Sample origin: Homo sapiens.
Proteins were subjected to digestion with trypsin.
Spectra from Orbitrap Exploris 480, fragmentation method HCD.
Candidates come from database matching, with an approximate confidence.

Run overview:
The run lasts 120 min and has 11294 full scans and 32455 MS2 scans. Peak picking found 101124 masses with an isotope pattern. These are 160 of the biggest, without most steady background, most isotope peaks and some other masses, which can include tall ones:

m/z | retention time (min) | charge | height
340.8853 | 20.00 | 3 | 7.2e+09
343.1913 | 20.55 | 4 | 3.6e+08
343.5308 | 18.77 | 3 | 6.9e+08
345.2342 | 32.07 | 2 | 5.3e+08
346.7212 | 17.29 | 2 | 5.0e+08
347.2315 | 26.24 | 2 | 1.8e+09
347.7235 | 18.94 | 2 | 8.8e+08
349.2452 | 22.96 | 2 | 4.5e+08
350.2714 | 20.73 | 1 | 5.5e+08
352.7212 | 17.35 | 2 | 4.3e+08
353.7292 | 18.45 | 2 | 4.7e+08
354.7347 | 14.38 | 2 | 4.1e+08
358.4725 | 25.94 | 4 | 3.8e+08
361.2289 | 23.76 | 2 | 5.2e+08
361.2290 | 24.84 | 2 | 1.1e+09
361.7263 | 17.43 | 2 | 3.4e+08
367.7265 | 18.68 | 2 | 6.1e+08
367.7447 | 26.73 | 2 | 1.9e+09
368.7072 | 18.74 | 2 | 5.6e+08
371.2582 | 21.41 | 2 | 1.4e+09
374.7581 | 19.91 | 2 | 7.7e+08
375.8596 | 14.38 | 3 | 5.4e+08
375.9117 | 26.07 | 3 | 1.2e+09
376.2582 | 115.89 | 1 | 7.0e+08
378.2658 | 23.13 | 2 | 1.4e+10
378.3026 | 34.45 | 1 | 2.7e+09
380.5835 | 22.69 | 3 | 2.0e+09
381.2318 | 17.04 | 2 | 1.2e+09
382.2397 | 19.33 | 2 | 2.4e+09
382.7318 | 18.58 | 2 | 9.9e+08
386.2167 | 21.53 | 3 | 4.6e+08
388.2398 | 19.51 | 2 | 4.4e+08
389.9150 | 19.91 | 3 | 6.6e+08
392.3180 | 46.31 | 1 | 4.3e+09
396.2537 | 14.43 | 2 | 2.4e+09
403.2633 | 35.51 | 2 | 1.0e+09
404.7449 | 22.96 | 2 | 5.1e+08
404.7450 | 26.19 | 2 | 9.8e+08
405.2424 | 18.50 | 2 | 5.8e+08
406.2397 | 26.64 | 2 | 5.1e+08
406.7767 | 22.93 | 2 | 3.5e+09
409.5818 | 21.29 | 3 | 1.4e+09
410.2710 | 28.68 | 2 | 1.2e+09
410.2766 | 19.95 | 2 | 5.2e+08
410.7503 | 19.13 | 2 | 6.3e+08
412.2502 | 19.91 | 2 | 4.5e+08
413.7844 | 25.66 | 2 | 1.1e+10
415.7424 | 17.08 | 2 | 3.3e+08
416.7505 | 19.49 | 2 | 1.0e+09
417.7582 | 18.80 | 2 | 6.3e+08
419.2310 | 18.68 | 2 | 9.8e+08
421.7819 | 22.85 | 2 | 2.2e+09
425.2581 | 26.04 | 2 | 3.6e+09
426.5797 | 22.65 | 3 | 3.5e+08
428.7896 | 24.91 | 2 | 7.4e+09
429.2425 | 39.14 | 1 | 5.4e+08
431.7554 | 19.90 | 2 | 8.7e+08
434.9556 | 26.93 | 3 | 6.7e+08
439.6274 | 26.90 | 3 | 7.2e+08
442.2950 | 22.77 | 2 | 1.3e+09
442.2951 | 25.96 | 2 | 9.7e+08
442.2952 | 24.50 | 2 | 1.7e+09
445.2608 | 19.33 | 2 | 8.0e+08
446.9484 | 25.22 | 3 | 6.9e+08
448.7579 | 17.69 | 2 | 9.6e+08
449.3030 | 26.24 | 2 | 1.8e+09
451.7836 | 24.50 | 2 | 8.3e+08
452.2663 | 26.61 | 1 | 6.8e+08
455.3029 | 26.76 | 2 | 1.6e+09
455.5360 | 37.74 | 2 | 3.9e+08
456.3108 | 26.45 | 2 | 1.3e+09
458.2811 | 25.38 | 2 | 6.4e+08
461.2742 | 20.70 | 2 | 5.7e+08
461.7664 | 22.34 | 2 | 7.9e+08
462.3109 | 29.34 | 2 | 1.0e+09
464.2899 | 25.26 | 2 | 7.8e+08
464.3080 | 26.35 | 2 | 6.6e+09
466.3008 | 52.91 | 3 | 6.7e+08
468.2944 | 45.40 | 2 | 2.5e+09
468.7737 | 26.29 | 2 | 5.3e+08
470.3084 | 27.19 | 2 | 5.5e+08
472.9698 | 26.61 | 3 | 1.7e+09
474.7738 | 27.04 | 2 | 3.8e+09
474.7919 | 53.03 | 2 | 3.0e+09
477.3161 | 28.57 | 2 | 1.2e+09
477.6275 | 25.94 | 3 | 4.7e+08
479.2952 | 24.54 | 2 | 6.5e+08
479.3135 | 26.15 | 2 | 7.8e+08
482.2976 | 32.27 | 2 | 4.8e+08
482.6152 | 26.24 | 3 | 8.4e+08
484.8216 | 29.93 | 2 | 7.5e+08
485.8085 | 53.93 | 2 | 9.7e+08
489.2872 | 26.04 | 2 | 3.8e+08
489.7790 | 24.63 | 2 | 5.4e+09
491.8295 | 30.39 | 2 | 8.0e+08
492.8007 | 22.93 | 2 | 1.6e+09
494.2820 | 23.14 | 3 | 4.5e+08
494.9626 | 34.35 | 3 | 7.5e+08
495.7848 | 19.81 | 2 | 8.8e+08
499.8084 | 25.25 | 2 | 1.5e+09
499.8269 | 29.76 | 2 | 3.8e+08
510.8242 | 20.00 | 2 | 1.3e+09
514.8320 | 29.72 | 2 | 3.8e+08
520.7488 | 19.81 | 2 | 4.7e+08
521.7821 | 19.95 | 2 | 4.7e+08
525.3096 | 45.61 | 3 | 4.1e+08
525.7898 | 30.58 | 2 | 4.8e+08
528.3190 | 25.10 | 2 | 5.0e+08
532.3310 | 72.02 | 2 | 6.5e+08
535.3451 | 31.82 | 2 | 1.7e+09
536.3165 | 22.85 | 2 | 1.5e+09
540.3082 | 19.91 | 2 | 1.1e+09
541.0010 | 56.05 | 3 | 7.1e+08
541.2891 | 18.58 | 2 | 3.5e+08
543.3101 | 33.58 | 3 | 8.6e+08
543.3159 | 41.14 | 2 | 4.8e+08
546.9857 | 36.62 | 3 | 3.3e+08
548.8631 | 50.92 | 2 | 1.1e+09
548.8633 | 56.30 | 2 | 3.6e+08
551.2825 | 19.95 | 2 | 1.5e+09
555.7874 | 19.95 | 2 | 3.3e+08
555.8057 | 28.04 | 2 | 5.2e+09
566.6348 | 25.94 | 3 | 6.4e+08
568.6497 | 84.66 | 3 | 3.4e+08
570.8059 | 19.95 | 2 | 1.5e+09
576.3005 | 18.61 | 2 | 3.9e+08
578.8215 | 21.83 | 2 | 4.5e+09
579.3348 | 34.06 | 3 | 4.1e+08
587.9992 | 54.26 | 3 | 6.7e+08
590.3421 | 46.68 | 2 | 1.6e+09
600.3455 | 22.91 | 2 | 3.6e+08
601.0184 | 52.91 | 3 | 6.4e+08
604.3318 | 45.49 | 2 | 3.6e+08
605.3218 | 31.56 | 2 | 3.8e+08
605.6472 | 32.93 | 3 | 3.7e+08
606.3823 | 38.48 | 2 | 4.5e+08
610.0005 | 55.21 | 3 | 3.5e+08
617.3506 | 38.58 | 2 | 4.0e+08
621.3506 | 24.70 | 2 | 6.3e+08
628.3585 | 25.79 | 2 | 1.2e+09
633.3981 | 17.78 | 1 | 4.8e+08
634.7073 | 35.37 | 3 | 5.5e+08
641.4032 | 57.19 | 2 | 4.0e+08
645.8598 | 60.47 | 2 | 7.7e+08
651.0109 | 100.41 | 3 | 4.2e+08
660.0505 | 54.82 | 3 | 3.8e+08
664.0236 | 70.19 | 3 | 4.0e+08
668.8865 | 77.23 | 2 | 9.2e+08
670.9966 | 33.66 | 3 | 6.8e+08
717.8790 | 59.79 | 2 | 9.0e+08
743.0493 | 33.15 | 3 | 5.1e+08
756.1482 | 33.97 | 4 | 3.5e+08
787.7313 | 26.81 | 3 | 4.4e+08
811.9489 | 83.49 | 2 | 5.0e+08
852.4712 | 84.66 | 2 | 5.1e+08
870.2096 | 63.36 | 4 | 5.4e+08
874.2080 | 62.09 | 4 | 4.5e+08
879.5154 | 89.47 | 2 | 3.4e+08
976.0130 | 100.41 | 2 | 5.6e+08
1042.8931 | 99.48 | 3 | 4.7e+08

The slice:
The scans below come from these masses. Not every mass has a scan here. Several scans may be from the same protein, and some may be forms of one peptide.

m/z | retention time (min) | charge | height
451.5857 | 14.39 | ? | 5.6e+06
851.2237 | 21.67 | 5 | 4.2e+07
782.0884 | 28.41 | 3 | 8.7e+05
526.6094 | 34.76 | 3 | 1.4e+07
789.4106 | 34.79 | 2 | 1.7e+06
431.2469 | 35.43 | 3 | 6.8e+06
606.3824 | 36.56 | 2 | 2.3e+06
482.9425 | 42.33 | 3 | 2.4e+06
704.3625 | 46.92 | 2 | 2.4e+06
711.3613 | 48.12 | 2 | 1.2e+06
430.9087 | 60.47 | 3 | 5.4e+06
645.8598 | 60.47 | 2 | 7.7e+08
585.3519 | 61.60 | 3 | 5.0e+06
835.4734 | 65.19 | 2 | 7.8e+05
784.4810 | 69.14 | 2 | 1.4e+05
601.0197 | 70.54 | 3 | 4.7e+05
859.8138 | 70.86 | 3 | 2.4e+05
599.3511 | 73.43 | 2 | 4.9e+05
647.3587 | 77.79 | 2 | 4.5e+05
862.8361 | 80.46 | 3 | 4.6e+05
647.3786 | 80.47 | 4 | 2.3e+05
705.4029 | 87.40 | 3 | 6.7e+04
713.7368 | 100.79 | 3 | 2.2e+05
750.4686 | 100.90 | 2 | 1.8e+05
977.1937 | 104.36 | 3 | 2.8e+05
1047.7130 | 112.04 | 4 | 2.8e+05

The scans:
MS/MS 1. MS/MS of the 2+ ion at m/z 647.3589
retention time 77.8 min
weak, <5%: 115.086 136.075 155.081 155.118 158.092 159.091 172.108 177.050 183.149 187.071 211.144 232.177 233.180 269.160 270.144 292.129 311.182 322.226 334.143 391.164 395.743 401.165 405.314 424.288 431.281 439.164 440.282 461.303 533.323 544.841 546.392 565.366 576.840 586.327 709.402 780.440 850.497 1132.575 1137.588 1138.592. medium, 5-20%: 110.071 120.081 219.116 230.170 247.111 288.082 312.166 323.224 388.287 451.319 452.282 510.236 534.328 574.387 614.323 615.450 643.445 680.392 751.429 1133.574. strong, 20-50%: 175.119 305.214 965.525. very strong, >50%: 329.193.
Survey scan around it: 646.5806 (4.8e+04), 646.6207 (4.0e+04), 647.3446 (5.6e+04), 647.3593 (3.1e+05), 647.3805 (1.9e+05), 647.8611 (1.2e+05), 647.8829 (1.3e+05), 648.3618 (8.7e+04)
Plausible peptides:
- (+304.21)-FLDAVDPGR [almost certain, 99%]
From: Spectrin alpha chain, erythrocytic 1 (SPTA1, P02549)
Peaks accounted for:
120.08 imm(F)
155.08 internal PG
158.09 y1-NH3
175.12 y1
187.07 internal DA
305.21 tag ion
311.18 y3-H2O
312.17 y3-NH3
329.19 y3
401.17 internal DAVD
424.29 a1
452.28 b1
565.37 b2
614.32 y6
680.39 b3
751.43 b4
850.50 b5
965.53 b6

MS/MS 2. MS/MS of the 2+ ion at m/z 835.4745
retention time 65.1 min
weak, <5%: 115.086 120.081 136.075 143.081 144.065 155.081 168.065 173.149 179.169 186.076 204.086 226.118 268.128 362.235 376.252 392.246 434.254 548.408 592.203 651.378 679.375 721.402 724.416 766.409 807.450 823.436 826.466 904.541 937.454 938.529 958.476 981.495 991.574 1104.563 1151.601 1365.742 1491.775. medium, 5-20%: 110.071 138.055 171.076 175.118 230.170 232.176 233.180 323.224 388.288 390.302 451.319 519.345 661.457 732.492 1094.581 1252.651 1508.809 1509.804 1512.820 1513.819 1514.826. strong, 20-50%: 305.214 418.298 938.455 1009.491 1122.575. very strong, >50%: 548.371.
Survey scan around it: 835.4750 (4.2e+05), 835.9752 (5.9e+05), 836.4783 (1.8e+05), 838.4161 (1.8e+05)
Plausible peptides:
- (+304.21)-ITC(+57.02)SGDALPK(+304.21) [almost certain, 99%]
From: Immunoglobulin lambda variable 3-10 (IGLV3-10, A0A075B6K4) (or a close relative)
Peaks accounted for:
305.21 tag ion
390.30 a1
418.30 b1
451.32 y1
519.35 b2
548.37 y2
651.38 a3
661.46 y3
679.38 b3
732.49 y4
766.41 b4
823.44 b5
826.47 p-H2O^2+
904.54 y6
938.46 b6
981.50 a7
991.57 y7
1009.49 b7
1094.58 a8
1104.56 b8-H2O
1122.58 b8
1151.60 y8
1252.65 y9

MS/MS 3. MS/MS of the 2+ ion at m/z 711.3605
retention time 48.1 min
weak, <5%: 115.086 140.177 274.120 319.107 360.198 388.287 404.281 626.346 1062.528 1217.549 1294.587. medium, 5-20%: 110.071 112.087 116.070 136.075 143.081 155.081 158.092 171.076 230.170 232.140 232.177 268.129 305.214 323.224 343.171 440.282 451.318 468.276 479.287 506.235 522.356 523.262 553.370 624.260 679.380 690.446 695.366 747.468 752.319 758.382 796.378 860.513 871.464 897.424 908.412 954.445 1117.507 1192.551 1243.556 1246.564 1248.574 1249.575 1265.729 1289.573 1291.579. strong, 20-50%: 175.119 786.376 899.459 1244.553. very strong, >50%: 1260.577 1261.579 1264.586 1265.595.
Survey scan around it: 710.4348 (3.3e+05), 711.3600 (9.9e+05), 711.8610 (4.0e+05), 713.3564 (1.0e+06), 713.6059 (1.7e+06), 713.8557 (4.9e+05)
Plausible peptides:
- (+304.21)-YGTC(+57.02)IYQGR [almost certain, 99%]
From: Neutrophil defensin 1 (DEFA1, P59665) (or a close relative)
Peaks accounted for:
112.09 imm(R-NH3)
136.08 imm(Y)
158.09 y1-NH3
175.12 y1
232.14 y2
305.21 tag ion
319.11 internal GTC(+57.02)
343.17 y3-NH3
360.20 y3
440.28 a1
468.28 b1
506.24 y4-NH3
523.26 y4
626.35 b3
758.38 a4
786.38 b4
796.38 y6
871.46 a5
897.42 y7
899.46 b5
954.45 y8
1062.53 b6

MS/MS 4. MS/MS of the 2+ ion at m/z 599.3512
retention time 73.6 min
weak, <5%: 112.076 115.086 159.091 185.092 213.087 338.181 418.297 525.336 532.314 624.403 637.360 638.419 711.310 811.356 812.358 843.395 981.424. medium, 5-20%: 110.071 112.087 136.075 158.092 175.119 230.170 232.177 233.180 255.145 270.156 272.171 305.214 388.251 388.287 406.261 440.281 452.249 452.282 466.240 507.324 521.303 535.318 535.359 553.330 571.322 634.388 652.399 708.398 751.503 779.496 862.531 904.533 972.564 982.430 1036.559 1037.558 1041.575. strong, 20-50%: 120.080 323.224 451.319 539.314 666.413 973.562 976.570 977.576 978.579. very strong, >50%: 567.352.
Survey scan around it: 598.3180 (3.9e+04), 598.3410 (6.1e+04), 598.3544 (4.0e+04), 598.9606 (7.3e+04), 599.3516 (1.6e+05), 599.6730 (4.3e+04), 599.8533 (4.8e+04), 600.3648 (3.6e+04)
Plausible peptides:
- (+304.21)-TFLLM(+15.99)PR [highly likely, 85%]
- another sequence or form [less likely, 15%]
From: Equilibrative nucleobase transporter 1 (SLC43A3, Q8NBI5)
Peaks accounted for:
112.09 imm(R-NH3)
120.08 imm(F)
158.09 y1-NH3
175.12 y1
255.15 y2-NH3
272.17 y2
305.21 tag ion
406.26 b1
525.34 a2
535.32 b2-H2O
553.33 b2
567.35 p-CH4SO^2+
638.42 a3
666.41 b3
751.50 a4
779.50 b4
862.53 b5-CH4SO

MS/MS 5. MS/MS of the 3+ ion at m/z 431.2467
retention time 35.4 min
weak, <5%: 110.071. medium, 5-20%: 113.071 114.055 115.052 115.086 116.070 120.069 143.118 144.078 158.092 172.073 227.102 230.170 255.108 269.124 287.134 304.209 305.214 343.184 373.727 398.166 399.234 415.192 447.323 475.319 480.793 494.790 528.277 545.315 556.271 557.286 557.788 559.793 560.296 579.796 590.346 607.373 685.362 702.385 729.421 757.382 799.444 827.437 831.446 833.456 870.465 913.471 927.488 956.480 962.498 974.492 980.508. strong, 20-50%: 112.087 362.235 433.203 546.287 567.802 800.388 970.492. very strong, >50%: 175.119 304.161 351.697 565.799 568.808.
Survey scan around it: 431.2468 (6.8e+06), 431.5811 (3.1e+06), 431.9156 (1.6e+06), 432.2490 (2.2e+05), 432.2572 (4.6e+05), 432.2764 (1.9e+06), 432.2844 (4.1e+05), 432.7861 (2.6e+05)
Plausible peptides:
- (+304.21)-GLDRIEER [almost certain, 99%]
From: Perilipin-2 (PLIN2, Q99541)
Peaks accounted for:
112.09 imm(R-NH3)
158.09 y1-NH3
175.12 y1
287.13 y2-NH3
304.16 y2
305.21 tag ion
343.18 y5-NH3^2+
351.70 y5^2+
362.24 b1
373.73 b4^2+
399.23 internal RIE
415.19 y3-H2O
433.20 y3
447.32 a2
475.32 b2
494.79 b6^2+
528.28 y4-H2O
546.29 y4
590.35 b3
685.36 y5-NH3
702.39 y5
729.42 b4-NH3
800.39 y6-NH3
913.47 y7-NH3

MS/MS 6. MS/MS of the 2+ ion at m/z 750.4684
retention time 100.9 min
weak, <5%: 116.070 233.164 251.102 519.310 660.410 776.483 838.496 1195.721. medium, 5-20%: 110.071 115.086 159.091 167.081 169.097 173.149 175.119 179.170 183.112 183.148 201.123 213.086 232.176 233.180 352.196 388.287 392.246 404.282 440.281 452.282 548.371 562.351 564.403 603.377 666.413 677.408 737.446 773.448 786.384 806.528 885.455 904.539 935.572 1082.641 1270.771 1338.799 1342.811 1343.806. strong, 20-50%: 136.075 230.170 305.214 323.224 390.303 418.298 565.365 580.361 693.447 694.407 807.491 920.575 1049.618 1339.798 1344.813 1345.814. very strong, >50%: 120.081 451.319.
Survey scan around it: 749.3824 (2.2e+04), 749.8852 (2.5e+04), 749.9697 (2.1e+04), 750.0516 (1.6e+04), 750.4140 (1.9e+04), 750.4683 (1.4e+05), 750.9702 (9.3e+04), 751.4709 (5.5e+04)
Plausible peptides:
- (+304.21)-IFEILEK(+304.21) [highly likely, 95%]
From: Bifunctional phosphoribosylaminoimidazole carboxylase/phosphoribosylaminoimidazole succinocarboxamide synthetase (PAICS, P22234) (or a close relative)
Peaks accounted for:
120.08 imm(F)
305.21 tag ion
390.30 a1
418.30 b1
451.32 y1
562.35 y2-H2O
565.37 b2
580.36 y2
666.41 a3
693.45 y3
694.41 b3
806.53 y4
807.49 b4
920.58 b5
935.57 y5
1049.62 b6
1082.64 y6

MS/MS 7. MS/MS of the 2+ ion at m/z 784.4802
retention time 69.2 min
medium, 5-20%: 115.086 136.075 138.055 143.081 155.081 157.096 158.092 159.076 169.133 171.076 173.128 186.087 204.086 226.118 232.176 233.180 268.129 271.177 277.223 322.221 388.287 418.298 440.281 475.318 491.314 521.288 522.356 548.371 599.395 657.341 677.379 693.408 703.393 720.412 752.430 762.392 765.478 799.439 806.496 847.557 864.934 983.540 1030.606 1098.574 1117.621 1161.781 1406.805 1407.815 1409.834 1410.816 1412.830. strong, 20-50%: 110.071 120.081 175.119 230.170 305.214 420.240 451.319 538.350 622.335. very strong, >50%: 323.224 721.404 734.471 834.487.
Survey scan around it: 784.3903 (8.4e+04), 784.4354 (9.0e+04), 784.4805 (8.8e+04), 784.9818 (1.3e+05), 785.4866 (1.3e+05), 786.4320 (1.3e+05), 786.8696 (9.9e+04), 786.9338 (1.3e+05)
Plausible peptides:
- (+304.21)-DTTVIPVSK(+304.21) [almost certain, 99%]
From: Isoform 2 of Mannan-binding lectin serine protease 1 (MASP1, P48740-2)
Peaks accounted for:
305.21 tag ion
420.24 b1
451.32 y1
521.29 b2
538.35 y2
622.34 b3
693.41 a4
703.39 b4-H2O
721.40 b4
734.47 y4
806.50 a5
834.49 b5
847.56 y5
1030.61 b7

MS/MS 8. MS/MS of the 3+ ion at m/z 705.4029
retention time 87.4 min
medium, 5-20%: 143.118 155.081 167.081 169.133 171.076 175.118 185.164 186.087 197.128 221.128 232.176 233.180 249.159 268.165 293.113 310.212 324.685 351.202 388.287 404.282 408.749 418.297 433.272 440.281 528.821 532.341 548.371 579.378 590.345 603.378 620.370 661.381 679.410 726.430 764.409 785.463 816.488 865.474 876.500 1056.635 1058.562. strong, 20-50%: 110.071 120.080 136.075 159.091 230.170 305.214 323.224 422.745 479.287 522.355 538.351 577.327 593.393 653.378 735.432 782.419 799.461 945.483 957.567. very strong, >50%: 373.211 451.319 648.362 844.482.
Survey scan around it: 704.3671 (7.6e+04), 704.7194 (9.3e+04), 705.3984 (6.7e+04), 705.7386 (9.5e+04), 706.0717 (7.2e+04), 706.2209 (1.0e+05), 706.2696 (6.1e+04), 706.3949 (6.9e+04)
Plausible peptides:
- (+304.21)-SGQAPVLVIYEDSK(+304.21) [almost certain, 99%]
From: Immunoglobulin lambda variable 3-10 (IGLV3-10, A0A075B6K4)
Peaks accounted for:
136.08 imm(Y)
268.17 internal APV
305.21 tag ion
310.21 internal PVL
451.32 y1
538.35 y2
577.33 b3
620.37 a4
648.36 b4
653.38 y3
764.41 y4-H2O
782.42 y4
816.49 a6
844.48 b6
945.48 y5
957.57 b7
1056.64 b8
1058.56 y6

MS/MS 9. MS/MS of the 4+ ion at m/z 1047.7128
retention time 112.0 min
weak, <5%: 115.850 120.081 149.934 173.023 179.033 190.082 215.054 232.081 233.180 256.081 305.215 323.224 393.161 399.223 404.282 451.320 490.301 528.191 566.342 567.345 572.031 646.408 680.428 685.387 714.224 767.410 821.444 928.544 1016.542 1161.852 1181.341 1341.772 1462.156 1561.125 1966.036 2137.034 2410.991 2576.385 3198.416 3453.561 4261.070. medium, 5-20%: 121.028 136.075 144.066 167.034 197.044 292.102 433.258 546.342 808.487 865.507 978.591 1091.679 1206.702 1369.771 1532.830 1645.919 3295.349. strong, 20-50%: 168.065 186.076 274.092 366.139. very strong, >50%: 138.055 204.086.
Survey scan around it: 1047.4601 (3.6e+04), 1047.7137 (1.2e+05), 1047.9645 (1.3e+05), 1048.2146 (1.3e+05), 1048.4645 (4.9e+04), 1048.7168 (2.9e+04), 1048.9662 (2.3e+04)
Plausible peptides: unidentified

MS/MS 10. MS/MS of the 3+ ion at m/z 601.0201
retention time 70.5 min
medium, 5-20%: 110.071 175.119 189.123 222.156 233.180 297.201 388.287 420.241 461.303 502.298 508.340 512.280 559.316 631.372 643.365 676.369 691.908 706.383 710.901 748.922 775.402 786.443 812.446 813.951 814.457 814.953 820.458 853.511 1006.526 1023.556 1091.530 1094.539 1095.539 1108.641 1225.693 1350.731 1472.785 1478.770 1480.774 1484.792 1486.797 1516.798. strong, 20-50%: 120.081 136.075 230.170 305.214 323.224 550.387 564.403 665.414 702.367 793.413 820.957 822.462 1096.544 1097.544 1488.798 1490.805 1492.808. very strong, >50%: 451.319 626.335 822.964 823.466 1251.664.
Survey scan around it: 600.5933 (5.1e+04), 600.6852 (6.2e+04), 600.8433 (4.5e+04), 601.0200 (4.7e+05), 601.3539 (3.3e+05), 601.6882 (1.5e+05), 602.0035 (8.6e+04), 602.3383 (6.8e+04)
Plausible peptides:
- (+304.21)-DRFSVNLDVK(+304.21) [almost certain, 99%]
From: Alpha-crystallin B chain (CRYAB, P02511)
Peaks accounted for:
120.08 imm(F)
305.21 tag ion
420.24 b1
451.32 y1
512.28 b6^2+
550.39 y2
559.32 b2-NH3
626.34 b8^2+
665.41 y3
706.38 b3-NH3
793.41 b4-NH3
1006.53 b6-NH3
1023.56 b6
1251.66 b8
1350.73 b9

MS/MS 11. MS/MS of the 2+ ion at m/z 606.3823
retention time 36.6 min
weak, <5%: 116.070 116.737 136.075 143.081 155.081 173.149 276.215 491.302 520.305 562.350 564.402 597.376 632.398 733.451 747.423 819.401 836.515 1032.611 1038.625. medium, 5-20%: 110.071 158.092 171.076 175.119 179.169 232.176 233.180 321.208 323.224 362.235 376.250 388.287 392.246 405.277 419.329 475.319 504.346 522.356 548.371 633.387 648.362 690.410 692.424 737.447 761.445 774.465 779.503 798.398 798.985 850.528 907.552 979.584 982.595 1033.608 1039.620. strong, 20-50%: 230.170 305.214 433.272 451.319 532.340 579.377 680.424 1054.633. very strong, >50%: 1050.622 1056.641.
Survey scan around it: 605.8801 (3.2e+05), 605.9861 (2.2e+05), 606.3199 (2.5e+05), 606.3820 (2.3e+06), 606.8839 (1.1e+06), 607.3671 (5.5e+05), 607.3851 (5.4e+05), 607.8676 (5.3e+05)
Plausible peptides:
- (+304.21)-GAVTGAK(+304.21) [almost certain, 99%]
From: Perilipin-2 (PLIN2, Q99541)
Peaks accounted for:
305.21 tag ion
362.24 b1
405.28 a2
433.27 b2
451.32 y1
504.35 a3
522.36 y2
532.34 b3
562.35 y3-NH3
579.38 y3
597.38 p-H2O^2+
633.39 b4
680.42 y4
690.41 b5
733.45 a6
761.45 b6
850.53 y6

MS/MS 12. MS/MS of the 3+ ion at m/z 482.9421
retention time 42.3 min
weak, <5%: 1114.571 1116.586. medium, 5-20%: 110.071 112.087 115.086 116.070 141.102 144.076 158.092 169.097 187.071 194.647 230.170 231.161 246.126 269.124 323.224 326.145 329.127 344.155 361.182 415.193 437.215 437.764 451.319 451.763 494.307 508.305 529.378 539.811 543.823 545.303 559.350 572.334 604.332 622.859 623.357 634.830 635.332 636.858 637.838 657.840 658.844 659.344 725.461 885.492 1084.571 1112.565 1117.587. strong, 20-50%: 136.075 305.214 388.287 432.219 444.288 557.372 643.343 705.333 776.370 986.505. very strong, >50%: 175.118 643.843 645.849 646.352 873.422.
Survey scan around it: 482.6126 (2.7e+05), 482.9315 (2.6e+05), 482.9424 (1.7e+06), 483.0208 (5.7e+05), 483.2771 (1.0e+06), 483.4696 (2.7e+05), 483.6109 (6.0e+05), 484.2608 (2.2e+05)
Plausible peptides:
- (+304.21)-RIPAC(+57.02)IAGER [almost certain, 99%]
From: Neutrophil defensin 1 (DEFA1, P59665) (or a close relative)
Peaks accounted for:
112.09 imm(R-NH3)
141.10 internal PA-CO
158.09 y1-NH3
169.10 internal PA
175.12 y1
187.07 internal GE
231.16 b1^2+
305.21 tag ion
329.13 internal PAC(+57.02)
344.16 y3-NH3
361.18 y3
415.19 y4-NH3
432.22 y4
437.22 y8^2+
451.76 b5^2+
508.31 b6^2+
543.82 b7^2+
545.30 y5
557.37 b2-NH3
572.33 b8^2+
636.86 b9^2+
705.33 y6
725.46 b4-NH3
776.37 y7
873.42 y8
885.49 b5-NH3
986.51 y9

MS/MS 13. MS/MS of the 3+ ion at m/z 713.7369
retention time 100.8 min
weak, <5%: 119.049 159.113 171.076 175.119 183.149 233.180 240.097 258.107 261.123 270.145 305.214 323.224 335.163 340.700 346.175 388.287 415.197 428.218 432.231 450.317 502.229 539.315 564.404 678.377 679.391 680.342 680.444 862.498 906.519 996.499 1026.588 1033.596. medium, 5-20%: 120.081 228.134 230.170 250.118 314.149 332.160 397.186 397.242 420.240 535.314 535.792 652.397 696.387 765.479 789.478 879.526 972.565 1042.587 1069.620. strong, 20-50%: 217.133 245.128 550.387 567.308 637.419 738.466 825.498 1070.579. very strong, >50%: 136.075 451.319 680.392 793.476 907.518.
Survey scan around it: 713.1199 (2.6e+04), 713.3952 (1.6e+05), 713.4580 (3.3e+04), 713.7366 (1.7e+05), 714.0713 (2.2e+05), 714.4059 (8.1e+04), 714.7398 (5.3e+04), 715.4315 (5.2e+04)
Plausible peptides:
- (+304.21)-DFLLNYPFSTSVK(+304.21) [almost certain, 99%]
From: Serine protease 23 (PRSS23, O95084)
Peaks accounted for:
120.08 imm(F)
136.08 imm(Y)
217.13 internal PF-CO
228.13 internal LN
245.13 internal PF
261.12 internal YP
305.21 tag ion
314.15 internal PFS-H2O
332.16 internal PFS
420.24 b1
451.32 y1
535.31 y7^2+
539.32 a2
550.39 y2
567.31 b2
637.42 y3
652.40 a3
680.39 b3
738.47 y4
765.48 a4
793.48 b4
825.50 y5
879.53 a5
907.52 b5
972.57 y6
1042.59 a6
1069.62 y7
1070.58 b6

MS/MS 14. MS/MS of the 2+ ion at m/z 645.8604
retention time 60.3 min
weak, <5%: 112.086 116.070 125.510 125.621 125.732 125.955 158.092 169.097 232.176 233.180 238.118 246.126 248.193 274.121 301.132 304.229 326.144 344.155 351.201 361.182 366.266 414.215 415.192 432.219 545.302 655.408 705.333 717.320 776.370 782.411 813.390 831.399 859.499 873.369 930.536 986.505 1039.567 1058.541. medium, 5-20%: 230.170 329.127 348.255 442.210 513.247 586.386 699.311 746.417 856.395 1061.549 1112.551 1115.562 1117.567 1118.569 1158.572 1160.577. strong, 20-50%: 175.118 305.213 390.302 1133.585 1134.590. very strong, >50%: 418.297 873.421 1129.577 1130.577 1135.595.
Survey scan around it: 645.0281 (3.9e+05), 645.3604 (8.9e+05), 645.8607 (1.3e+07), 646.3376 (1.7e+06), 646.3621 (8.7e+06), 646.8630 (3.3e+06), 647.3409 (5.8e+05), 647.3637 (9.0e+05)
Relative to scan 12, the neutral mass is about 156.10 Da lighter. The peaks in common include that scan's y1, y3, y4, y5, y6, y7 and y8.
Plausible peptides:
- (+304.21)-IPAC(+57.02)IAGER [almost certain, 99%]
From: Neutrophil defensin 1 (DEFA1, P59665) (or a close relative)
Peaks accounted for:
112.09 imm(R-NH3)
158.09 y1-NH3
175.12 y1
305.21 tag ion
329.13 internal PAC(+57.02)
344.16 y3-NH3
361.18 y3
390.30 a1
415.19 y4-NH3
418.30 b1
432.22 y4
442.21 internal PAC(+57.02)I
513.25 internal PAC(+57.02)IA
545.30 y5
586.39 b3
705.33 y6
746.42 b4
776.37 y7
856.40 y8-NH3
859.50 b5
873.42 y8
930.54 b6

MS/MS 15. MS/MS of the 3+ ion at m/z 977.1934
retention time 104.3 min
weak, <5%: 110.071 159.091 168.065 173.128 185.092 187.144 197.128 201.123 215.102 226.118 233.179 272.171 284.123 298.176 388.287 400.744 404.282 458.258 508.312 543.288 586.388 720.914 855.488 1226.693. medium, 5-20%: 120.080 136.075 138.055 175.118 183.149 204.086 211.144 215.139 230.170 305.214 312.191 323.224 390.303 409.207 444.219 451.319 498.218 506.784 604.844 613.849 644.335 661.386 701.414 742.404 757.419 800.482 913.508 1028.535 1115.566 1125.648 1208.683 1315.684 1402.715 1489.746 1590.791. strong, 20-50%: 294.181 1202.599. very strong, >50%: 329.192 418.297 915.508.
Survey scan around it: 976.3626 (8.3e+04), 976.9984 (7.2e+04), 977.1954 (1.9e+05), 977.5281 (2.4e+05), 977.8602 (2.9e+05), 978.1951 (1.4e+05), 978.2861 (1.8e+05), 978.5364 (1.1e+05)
Plausible peptides:
- (+304.21)-IPADVDPLTITSSLSSDGVLTVN(+0.98)GPR [almost certain, 99%]
From: Alpha-crystallin B chain (CRYAB, P02511)
Peaks accounted for:
173.13 internal SL-CO
175.12 y1
183.15 internal PL-CO
187.14 internal LT-CO
197.13 internal LT-H2O
201.12 internal SL
211.14 internal PL
215.10 internal DV
215.14 internal LT
272.17 y2
284.12 internal PAD
294.18 internal PLT-H2O
305.21 tag ion
312.19 internal PLT
329.19 y3
390.30 a1
418.30 b1
444.22 y4
498.22 internal PADVD
543.29 y5
586.39 b3
644.34 y6
701.41 b4
757.42 y7
800.48 b5
913.51 y9
915.51 b6
1028.54 y10
1115.57 y11
1125.65 b8
1202.60 y12
1208.68 b9-H2O
1226.69 b9
1315.68 y13
1402.72 y14
1489.75 y15
1590.79 y16

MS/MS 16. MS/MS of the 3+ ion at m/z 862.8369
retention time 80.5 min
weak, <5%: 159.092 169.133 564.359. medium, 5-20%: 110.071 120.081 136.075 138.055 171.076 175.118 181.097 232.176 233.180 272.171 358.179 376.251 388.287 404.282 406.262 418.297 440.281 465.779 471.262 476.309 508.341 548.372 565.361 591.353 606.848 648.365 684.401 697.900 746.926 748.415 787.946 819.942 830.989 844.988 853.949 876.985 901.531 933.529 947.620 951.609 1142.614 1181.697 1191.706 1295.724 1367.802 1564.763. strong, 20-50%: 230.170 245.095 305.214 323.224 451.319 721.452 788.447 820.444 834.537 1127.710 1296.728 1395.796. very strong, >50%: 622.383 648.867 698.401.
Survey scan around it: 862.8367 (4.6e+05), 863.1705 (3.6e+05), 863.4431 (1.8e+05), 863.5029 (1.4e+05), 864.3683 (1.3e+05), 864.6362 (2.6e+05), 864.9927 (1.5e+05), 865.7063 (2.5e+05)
Plausible peptides:
- (+304.21)-VK(+304.21)DTEDVPM(+15.99)ILVGNK(+304.21) [almost certain, 99%]
From: Ras-related protein Rap-1A (RAP1A, P62834)
Peaks accounted for:
245.10 internal PM(+15.99)
305.21 tag ion
358.18 internal PM(+15.99)I
404.28 b1
451.32 y1
471.26 internal PM(+15.99)IL
476.31 b3^2+
565.36 y2
591.35 b5^2+
622.38 y3
648.87 b6^2+
698.40 b7^2+
721.45 y4
746.93 b8^2+
820.44 b9^2+
834.54 y5
876.99 b10^2+
933.53 b11^2+
947.62 y6
951.61 b3
1127.71 y8-CH4SO
1181.70 b5
1191.71 y8
1296.73 b6
1367.80 a7
1395.80 b7

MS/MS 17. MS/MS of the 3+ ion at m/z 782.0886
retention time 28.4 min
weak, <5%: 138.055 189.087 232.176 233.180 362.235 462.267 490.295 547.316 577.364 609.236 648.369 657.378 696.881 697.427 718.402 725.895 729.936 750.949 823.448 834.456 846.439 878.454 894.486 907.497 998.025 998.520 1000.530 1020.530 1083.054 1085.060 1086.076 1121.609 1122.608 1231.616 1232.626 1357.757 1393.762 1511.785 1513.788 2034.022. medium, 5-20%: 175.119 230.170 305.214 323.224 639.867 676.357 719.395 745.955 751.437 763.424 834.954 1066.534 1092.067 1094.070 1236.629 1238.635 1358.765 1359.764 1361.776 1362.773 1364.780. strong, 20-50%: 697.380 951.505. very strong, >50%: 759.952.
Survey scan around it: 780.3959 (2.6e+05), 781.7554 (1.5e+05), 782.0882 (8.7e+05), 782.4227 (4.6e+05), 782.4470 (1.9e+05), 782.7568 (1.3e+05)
Plausible peptides: unassigned

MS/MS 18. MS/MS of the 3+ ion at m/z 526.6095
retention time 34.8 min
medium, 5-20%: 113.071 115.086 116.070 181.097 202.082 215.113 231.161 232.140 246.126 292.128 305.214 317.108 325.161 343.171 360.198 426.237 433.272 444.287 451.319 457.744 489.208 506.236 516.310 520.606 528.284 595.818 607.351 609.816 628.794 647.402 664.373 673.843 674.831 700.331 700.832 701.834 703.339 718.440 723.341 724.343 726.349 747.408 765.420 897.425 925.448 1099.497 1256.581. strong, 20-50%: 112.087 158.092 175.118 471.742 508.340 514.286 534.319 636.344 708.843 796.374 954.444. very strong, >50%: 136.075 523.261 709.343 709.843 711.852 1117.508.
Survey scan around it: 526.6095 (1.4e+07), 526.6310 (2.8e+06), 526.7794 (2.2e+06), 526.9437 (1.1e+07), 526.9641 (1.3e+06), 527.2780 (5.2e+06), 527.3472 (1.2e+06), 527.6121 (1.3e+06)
Against scan 3, the neutral mass is about 156.10 Da heavier. The peaks in common include that scan's y1, y2, y3, y4, y6, y7 and y8.
Plausible peptides:
- (+304.21)-RYGTC(+57.02)IYQGR [almost certain, 99%]
From: Neutrophil defensin 1 (DEFA1, P59665) (or a close relative)
Peaks accounted for:
112.09 imm(R-NH3)
136.08 imm(Y)
158.09 y1-NH3
175.12 y1
215.11 y2-NH3
231.16 b1^2+
232.14 y2
292.13 internal YQ
305.21 tag ion
343.17 y3-NH3
360.20 y3
471.74 b5^2+
506.24 y4-NH3
520.61 p-H2O^3+
523.26 y4
528.28 b6^2+
607.35 b2-NH3
609.82 b7^2+
636.34 y5
664.37 b3-NH3
673.84 b8^2+
765.42 b4-NH3
796.37 y6
897.43 y7
925.45 b5-NH3
954.44 y8
1099.50 y9-H2O
1117.51 y9

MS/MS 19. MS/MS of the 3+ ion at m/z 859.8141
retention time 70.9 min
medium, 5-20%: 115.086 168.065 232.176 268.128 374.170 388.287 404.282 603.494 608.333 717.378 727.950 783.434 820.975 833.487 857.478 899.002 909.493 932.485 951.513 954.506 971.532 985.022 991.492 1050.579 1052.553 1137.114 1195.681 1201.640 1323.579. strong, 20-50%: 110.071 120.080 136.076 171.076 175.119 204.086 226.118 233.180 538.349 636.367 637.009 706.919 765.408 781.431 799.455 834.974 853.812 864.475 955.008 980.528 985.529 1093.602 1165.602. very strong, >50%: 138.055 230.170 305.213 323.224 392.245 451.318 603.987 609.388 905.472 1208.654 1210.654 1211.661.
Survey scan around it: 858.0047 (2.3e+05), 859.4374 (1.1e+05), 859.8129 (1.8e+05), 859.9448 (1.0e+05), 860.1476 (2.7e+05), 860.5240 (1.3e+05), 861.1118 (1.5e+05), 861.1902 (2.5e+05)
Plausible peptides:
- (+304.21)-SPFEVSVDK(+304.21)AQGDASK(+304.21) [almost certain, 99%]
From: Filamin-B (FLNB, O75369)
Peaks accounted for:
120.08 imm(F)
305.21 tag ion
374.17 internal PFE
392.25 b1
451.32 y1
538.35 y2
609.39 y3
636.37 b3
706.92 y8^2+
765.41 b4
781.43 y5
799.46 b9^2+
834.97 b10^2+
853.81 p-H2O^3+
857.48 y11^2+
864.48 b5
899.00 b11^2+
909.49 y6
951.51 b6
971.53 y13^2+
980.53 y7
985.02 b13^2+
985.53 b13^2+ iso1
1050.58 b7
1093.60 y15^2+
1165.60 b8

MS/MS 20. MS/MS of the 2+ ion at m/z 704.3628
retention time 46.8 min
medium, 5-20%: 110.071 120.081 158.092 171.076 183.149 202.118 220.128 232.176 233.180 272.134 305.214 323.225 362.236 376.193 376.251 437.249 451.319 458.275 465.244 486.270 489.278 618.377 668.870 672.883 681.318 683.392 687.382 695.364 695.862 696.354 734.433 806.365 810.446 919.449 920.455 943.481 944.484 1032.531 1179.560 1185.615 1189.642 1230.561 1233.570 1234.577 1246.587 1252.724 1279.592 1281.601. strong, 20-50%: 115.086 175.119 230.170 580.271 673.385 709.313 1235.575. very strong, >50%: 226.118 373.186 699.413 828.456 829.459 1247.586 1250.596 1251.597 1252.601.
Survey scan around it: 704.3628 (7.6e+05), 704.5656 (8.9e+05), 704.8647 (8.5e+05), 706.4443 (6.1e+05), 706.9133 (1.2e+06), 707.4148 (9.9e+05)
Plausible peptides:
- (+304.21)-C(+57.02)DEPILSNR [almost certain, 99%]
From: Phosphatidylethanolamine-binding protein 1 (PEBP1, P30086)
Peaks accounted for:
158.09 y1-NH3
175.12 y1
272.13 y2-NH3
305.21 tag ion
376.19 y3
437.25 a1
465.24 b1
489.28 y4
580.27 b2
681.32 a3
695.36 p-H2O^2+
695.86 p-H2O^2+ iso1
699.41 y6
709.31 b3
806.37 b4
810.45 y7-H2O
828.46 y7
829.46 y7 iso1
919.45 b5
920.46 b5 iso1
943.48 y8
1032.53 b6

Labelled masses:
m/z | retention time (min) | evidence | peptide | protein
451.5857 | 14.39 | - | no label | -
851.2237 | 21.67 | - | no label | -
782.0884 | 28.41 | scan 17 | no label | -
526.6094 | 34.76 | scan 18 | (+304.21)-RYGTC(+57.02)IYQGR | DEFA1 (or a close relative)
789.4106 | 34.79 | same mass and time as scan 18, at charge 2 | (+304.21)-RYGTC(+57.02)IYQGR | DEFA1 (or a close relative)
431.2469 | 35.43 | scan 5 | (+304.21)-GLDRIEER | PLIN2
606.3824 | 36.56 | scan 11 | (+304.21)-GAVTGAK(+304.21) | PLIN2
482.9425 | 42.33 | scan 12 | (+304.21)-RIPAC(+57.02)IAGER | DEFA1 (or a close relative)
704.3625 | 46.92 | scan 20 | (+304.21)-C(+57.02)DEPILSNR | PEBP1
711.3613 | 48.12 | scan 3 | (+304.21)-YGTC(+57.02)IYQGR | DEFA1 (or a close relative)
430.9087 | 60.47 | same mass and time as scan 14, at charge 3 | (+304.21)-IPAC(+57.02)IAGER | DEFA1 (or a close relative)
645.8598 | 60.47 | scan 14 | (+304.21)-IPAC(+57.02)IAGER | DEFA1 (or a close relative)
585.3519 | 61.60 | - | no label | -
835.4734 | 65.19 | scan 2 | (+304.21)-ITC(+57.02)SGDALPK(+304.21) | IGLV3-10 (or a close relative)
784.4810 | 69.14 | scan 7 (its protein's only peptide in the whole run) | (+304.21)-DTTVIPVSK(+304.21) | MASP1 (rests on one peptide)
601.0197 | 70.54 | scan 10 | (+304.21)-DRFSVNLDVK(+304.21) | CRYAB
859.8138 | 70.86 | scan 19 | (+304.21)-SPFEVSVDK(+304.21)AQGDASK(+304.21) | FLNB
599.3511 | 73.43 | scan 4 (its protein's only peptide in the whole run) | (+304.21)-TFLLM(+15.99)PR | SLC43A3 (rests on one peptide)
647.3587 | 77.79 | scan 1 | (+304.21)-FLDAVDPGR | SPTA1
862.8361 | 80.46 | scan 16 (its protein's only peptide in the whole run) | (+304.21)-VK(+304.21)DTEDVPM(+15.99)ILVGNK(+304.21) | RAP1A (rests on one peptide)
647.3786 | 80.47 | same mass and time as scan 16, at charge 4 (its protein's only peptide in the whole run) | (+304.21)-VK(+304.21)DTEDVPM(+15.99)ILVGNK(+304.21) | RAP1A (rests on one peptide)
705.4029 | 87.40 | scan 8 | (+304.21)-SGQAPVLVIYEDSK(+304.21) | IGLV3-10
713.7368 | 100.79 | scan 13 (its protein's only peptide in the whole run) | (+304.21)-DFLLNYPFSTSVK(+304.21) | PRSS23 (rests on one peptide)
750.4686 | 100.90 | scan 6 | (+304.21)-IFEILEK(+304.21) | PAICS (or a close relative)
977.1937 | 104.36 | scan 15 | (+304.21)-IPADVDPLTITSSLSSDGVLTVN(+0.98)GPR | CRYAB
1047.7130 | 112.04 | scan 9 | no label | -

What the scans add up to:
- Scans 2 and 8: 2 peptides of Immunoglobulin lambda variable 3-10 (IGLV3-10, A0A075B6K4). These scans cover residues 39-48 and 58-71 of its 115 residues. 1 of the peptides could also come from a close relative.
- Scans 3, 12, 14 and 18: 4 peptides of Neutrophil defensin 1 (DEFA1, P59665). These scans cover residues 69-88 of its 94 residues. Each could also come from a close relative.
- Scans 5 and 11: 2 peptides of Perilipin-2 (PLIN2, Q99541). These scans cover residues 86-93 and 110-116 of its 437 residues.
- Scans 10 and 15: 2 peptides of Alpha-crystallin B chain (CRYAB, P02511). These scans cover residues 73-82 and 124-149 of its 175 residues.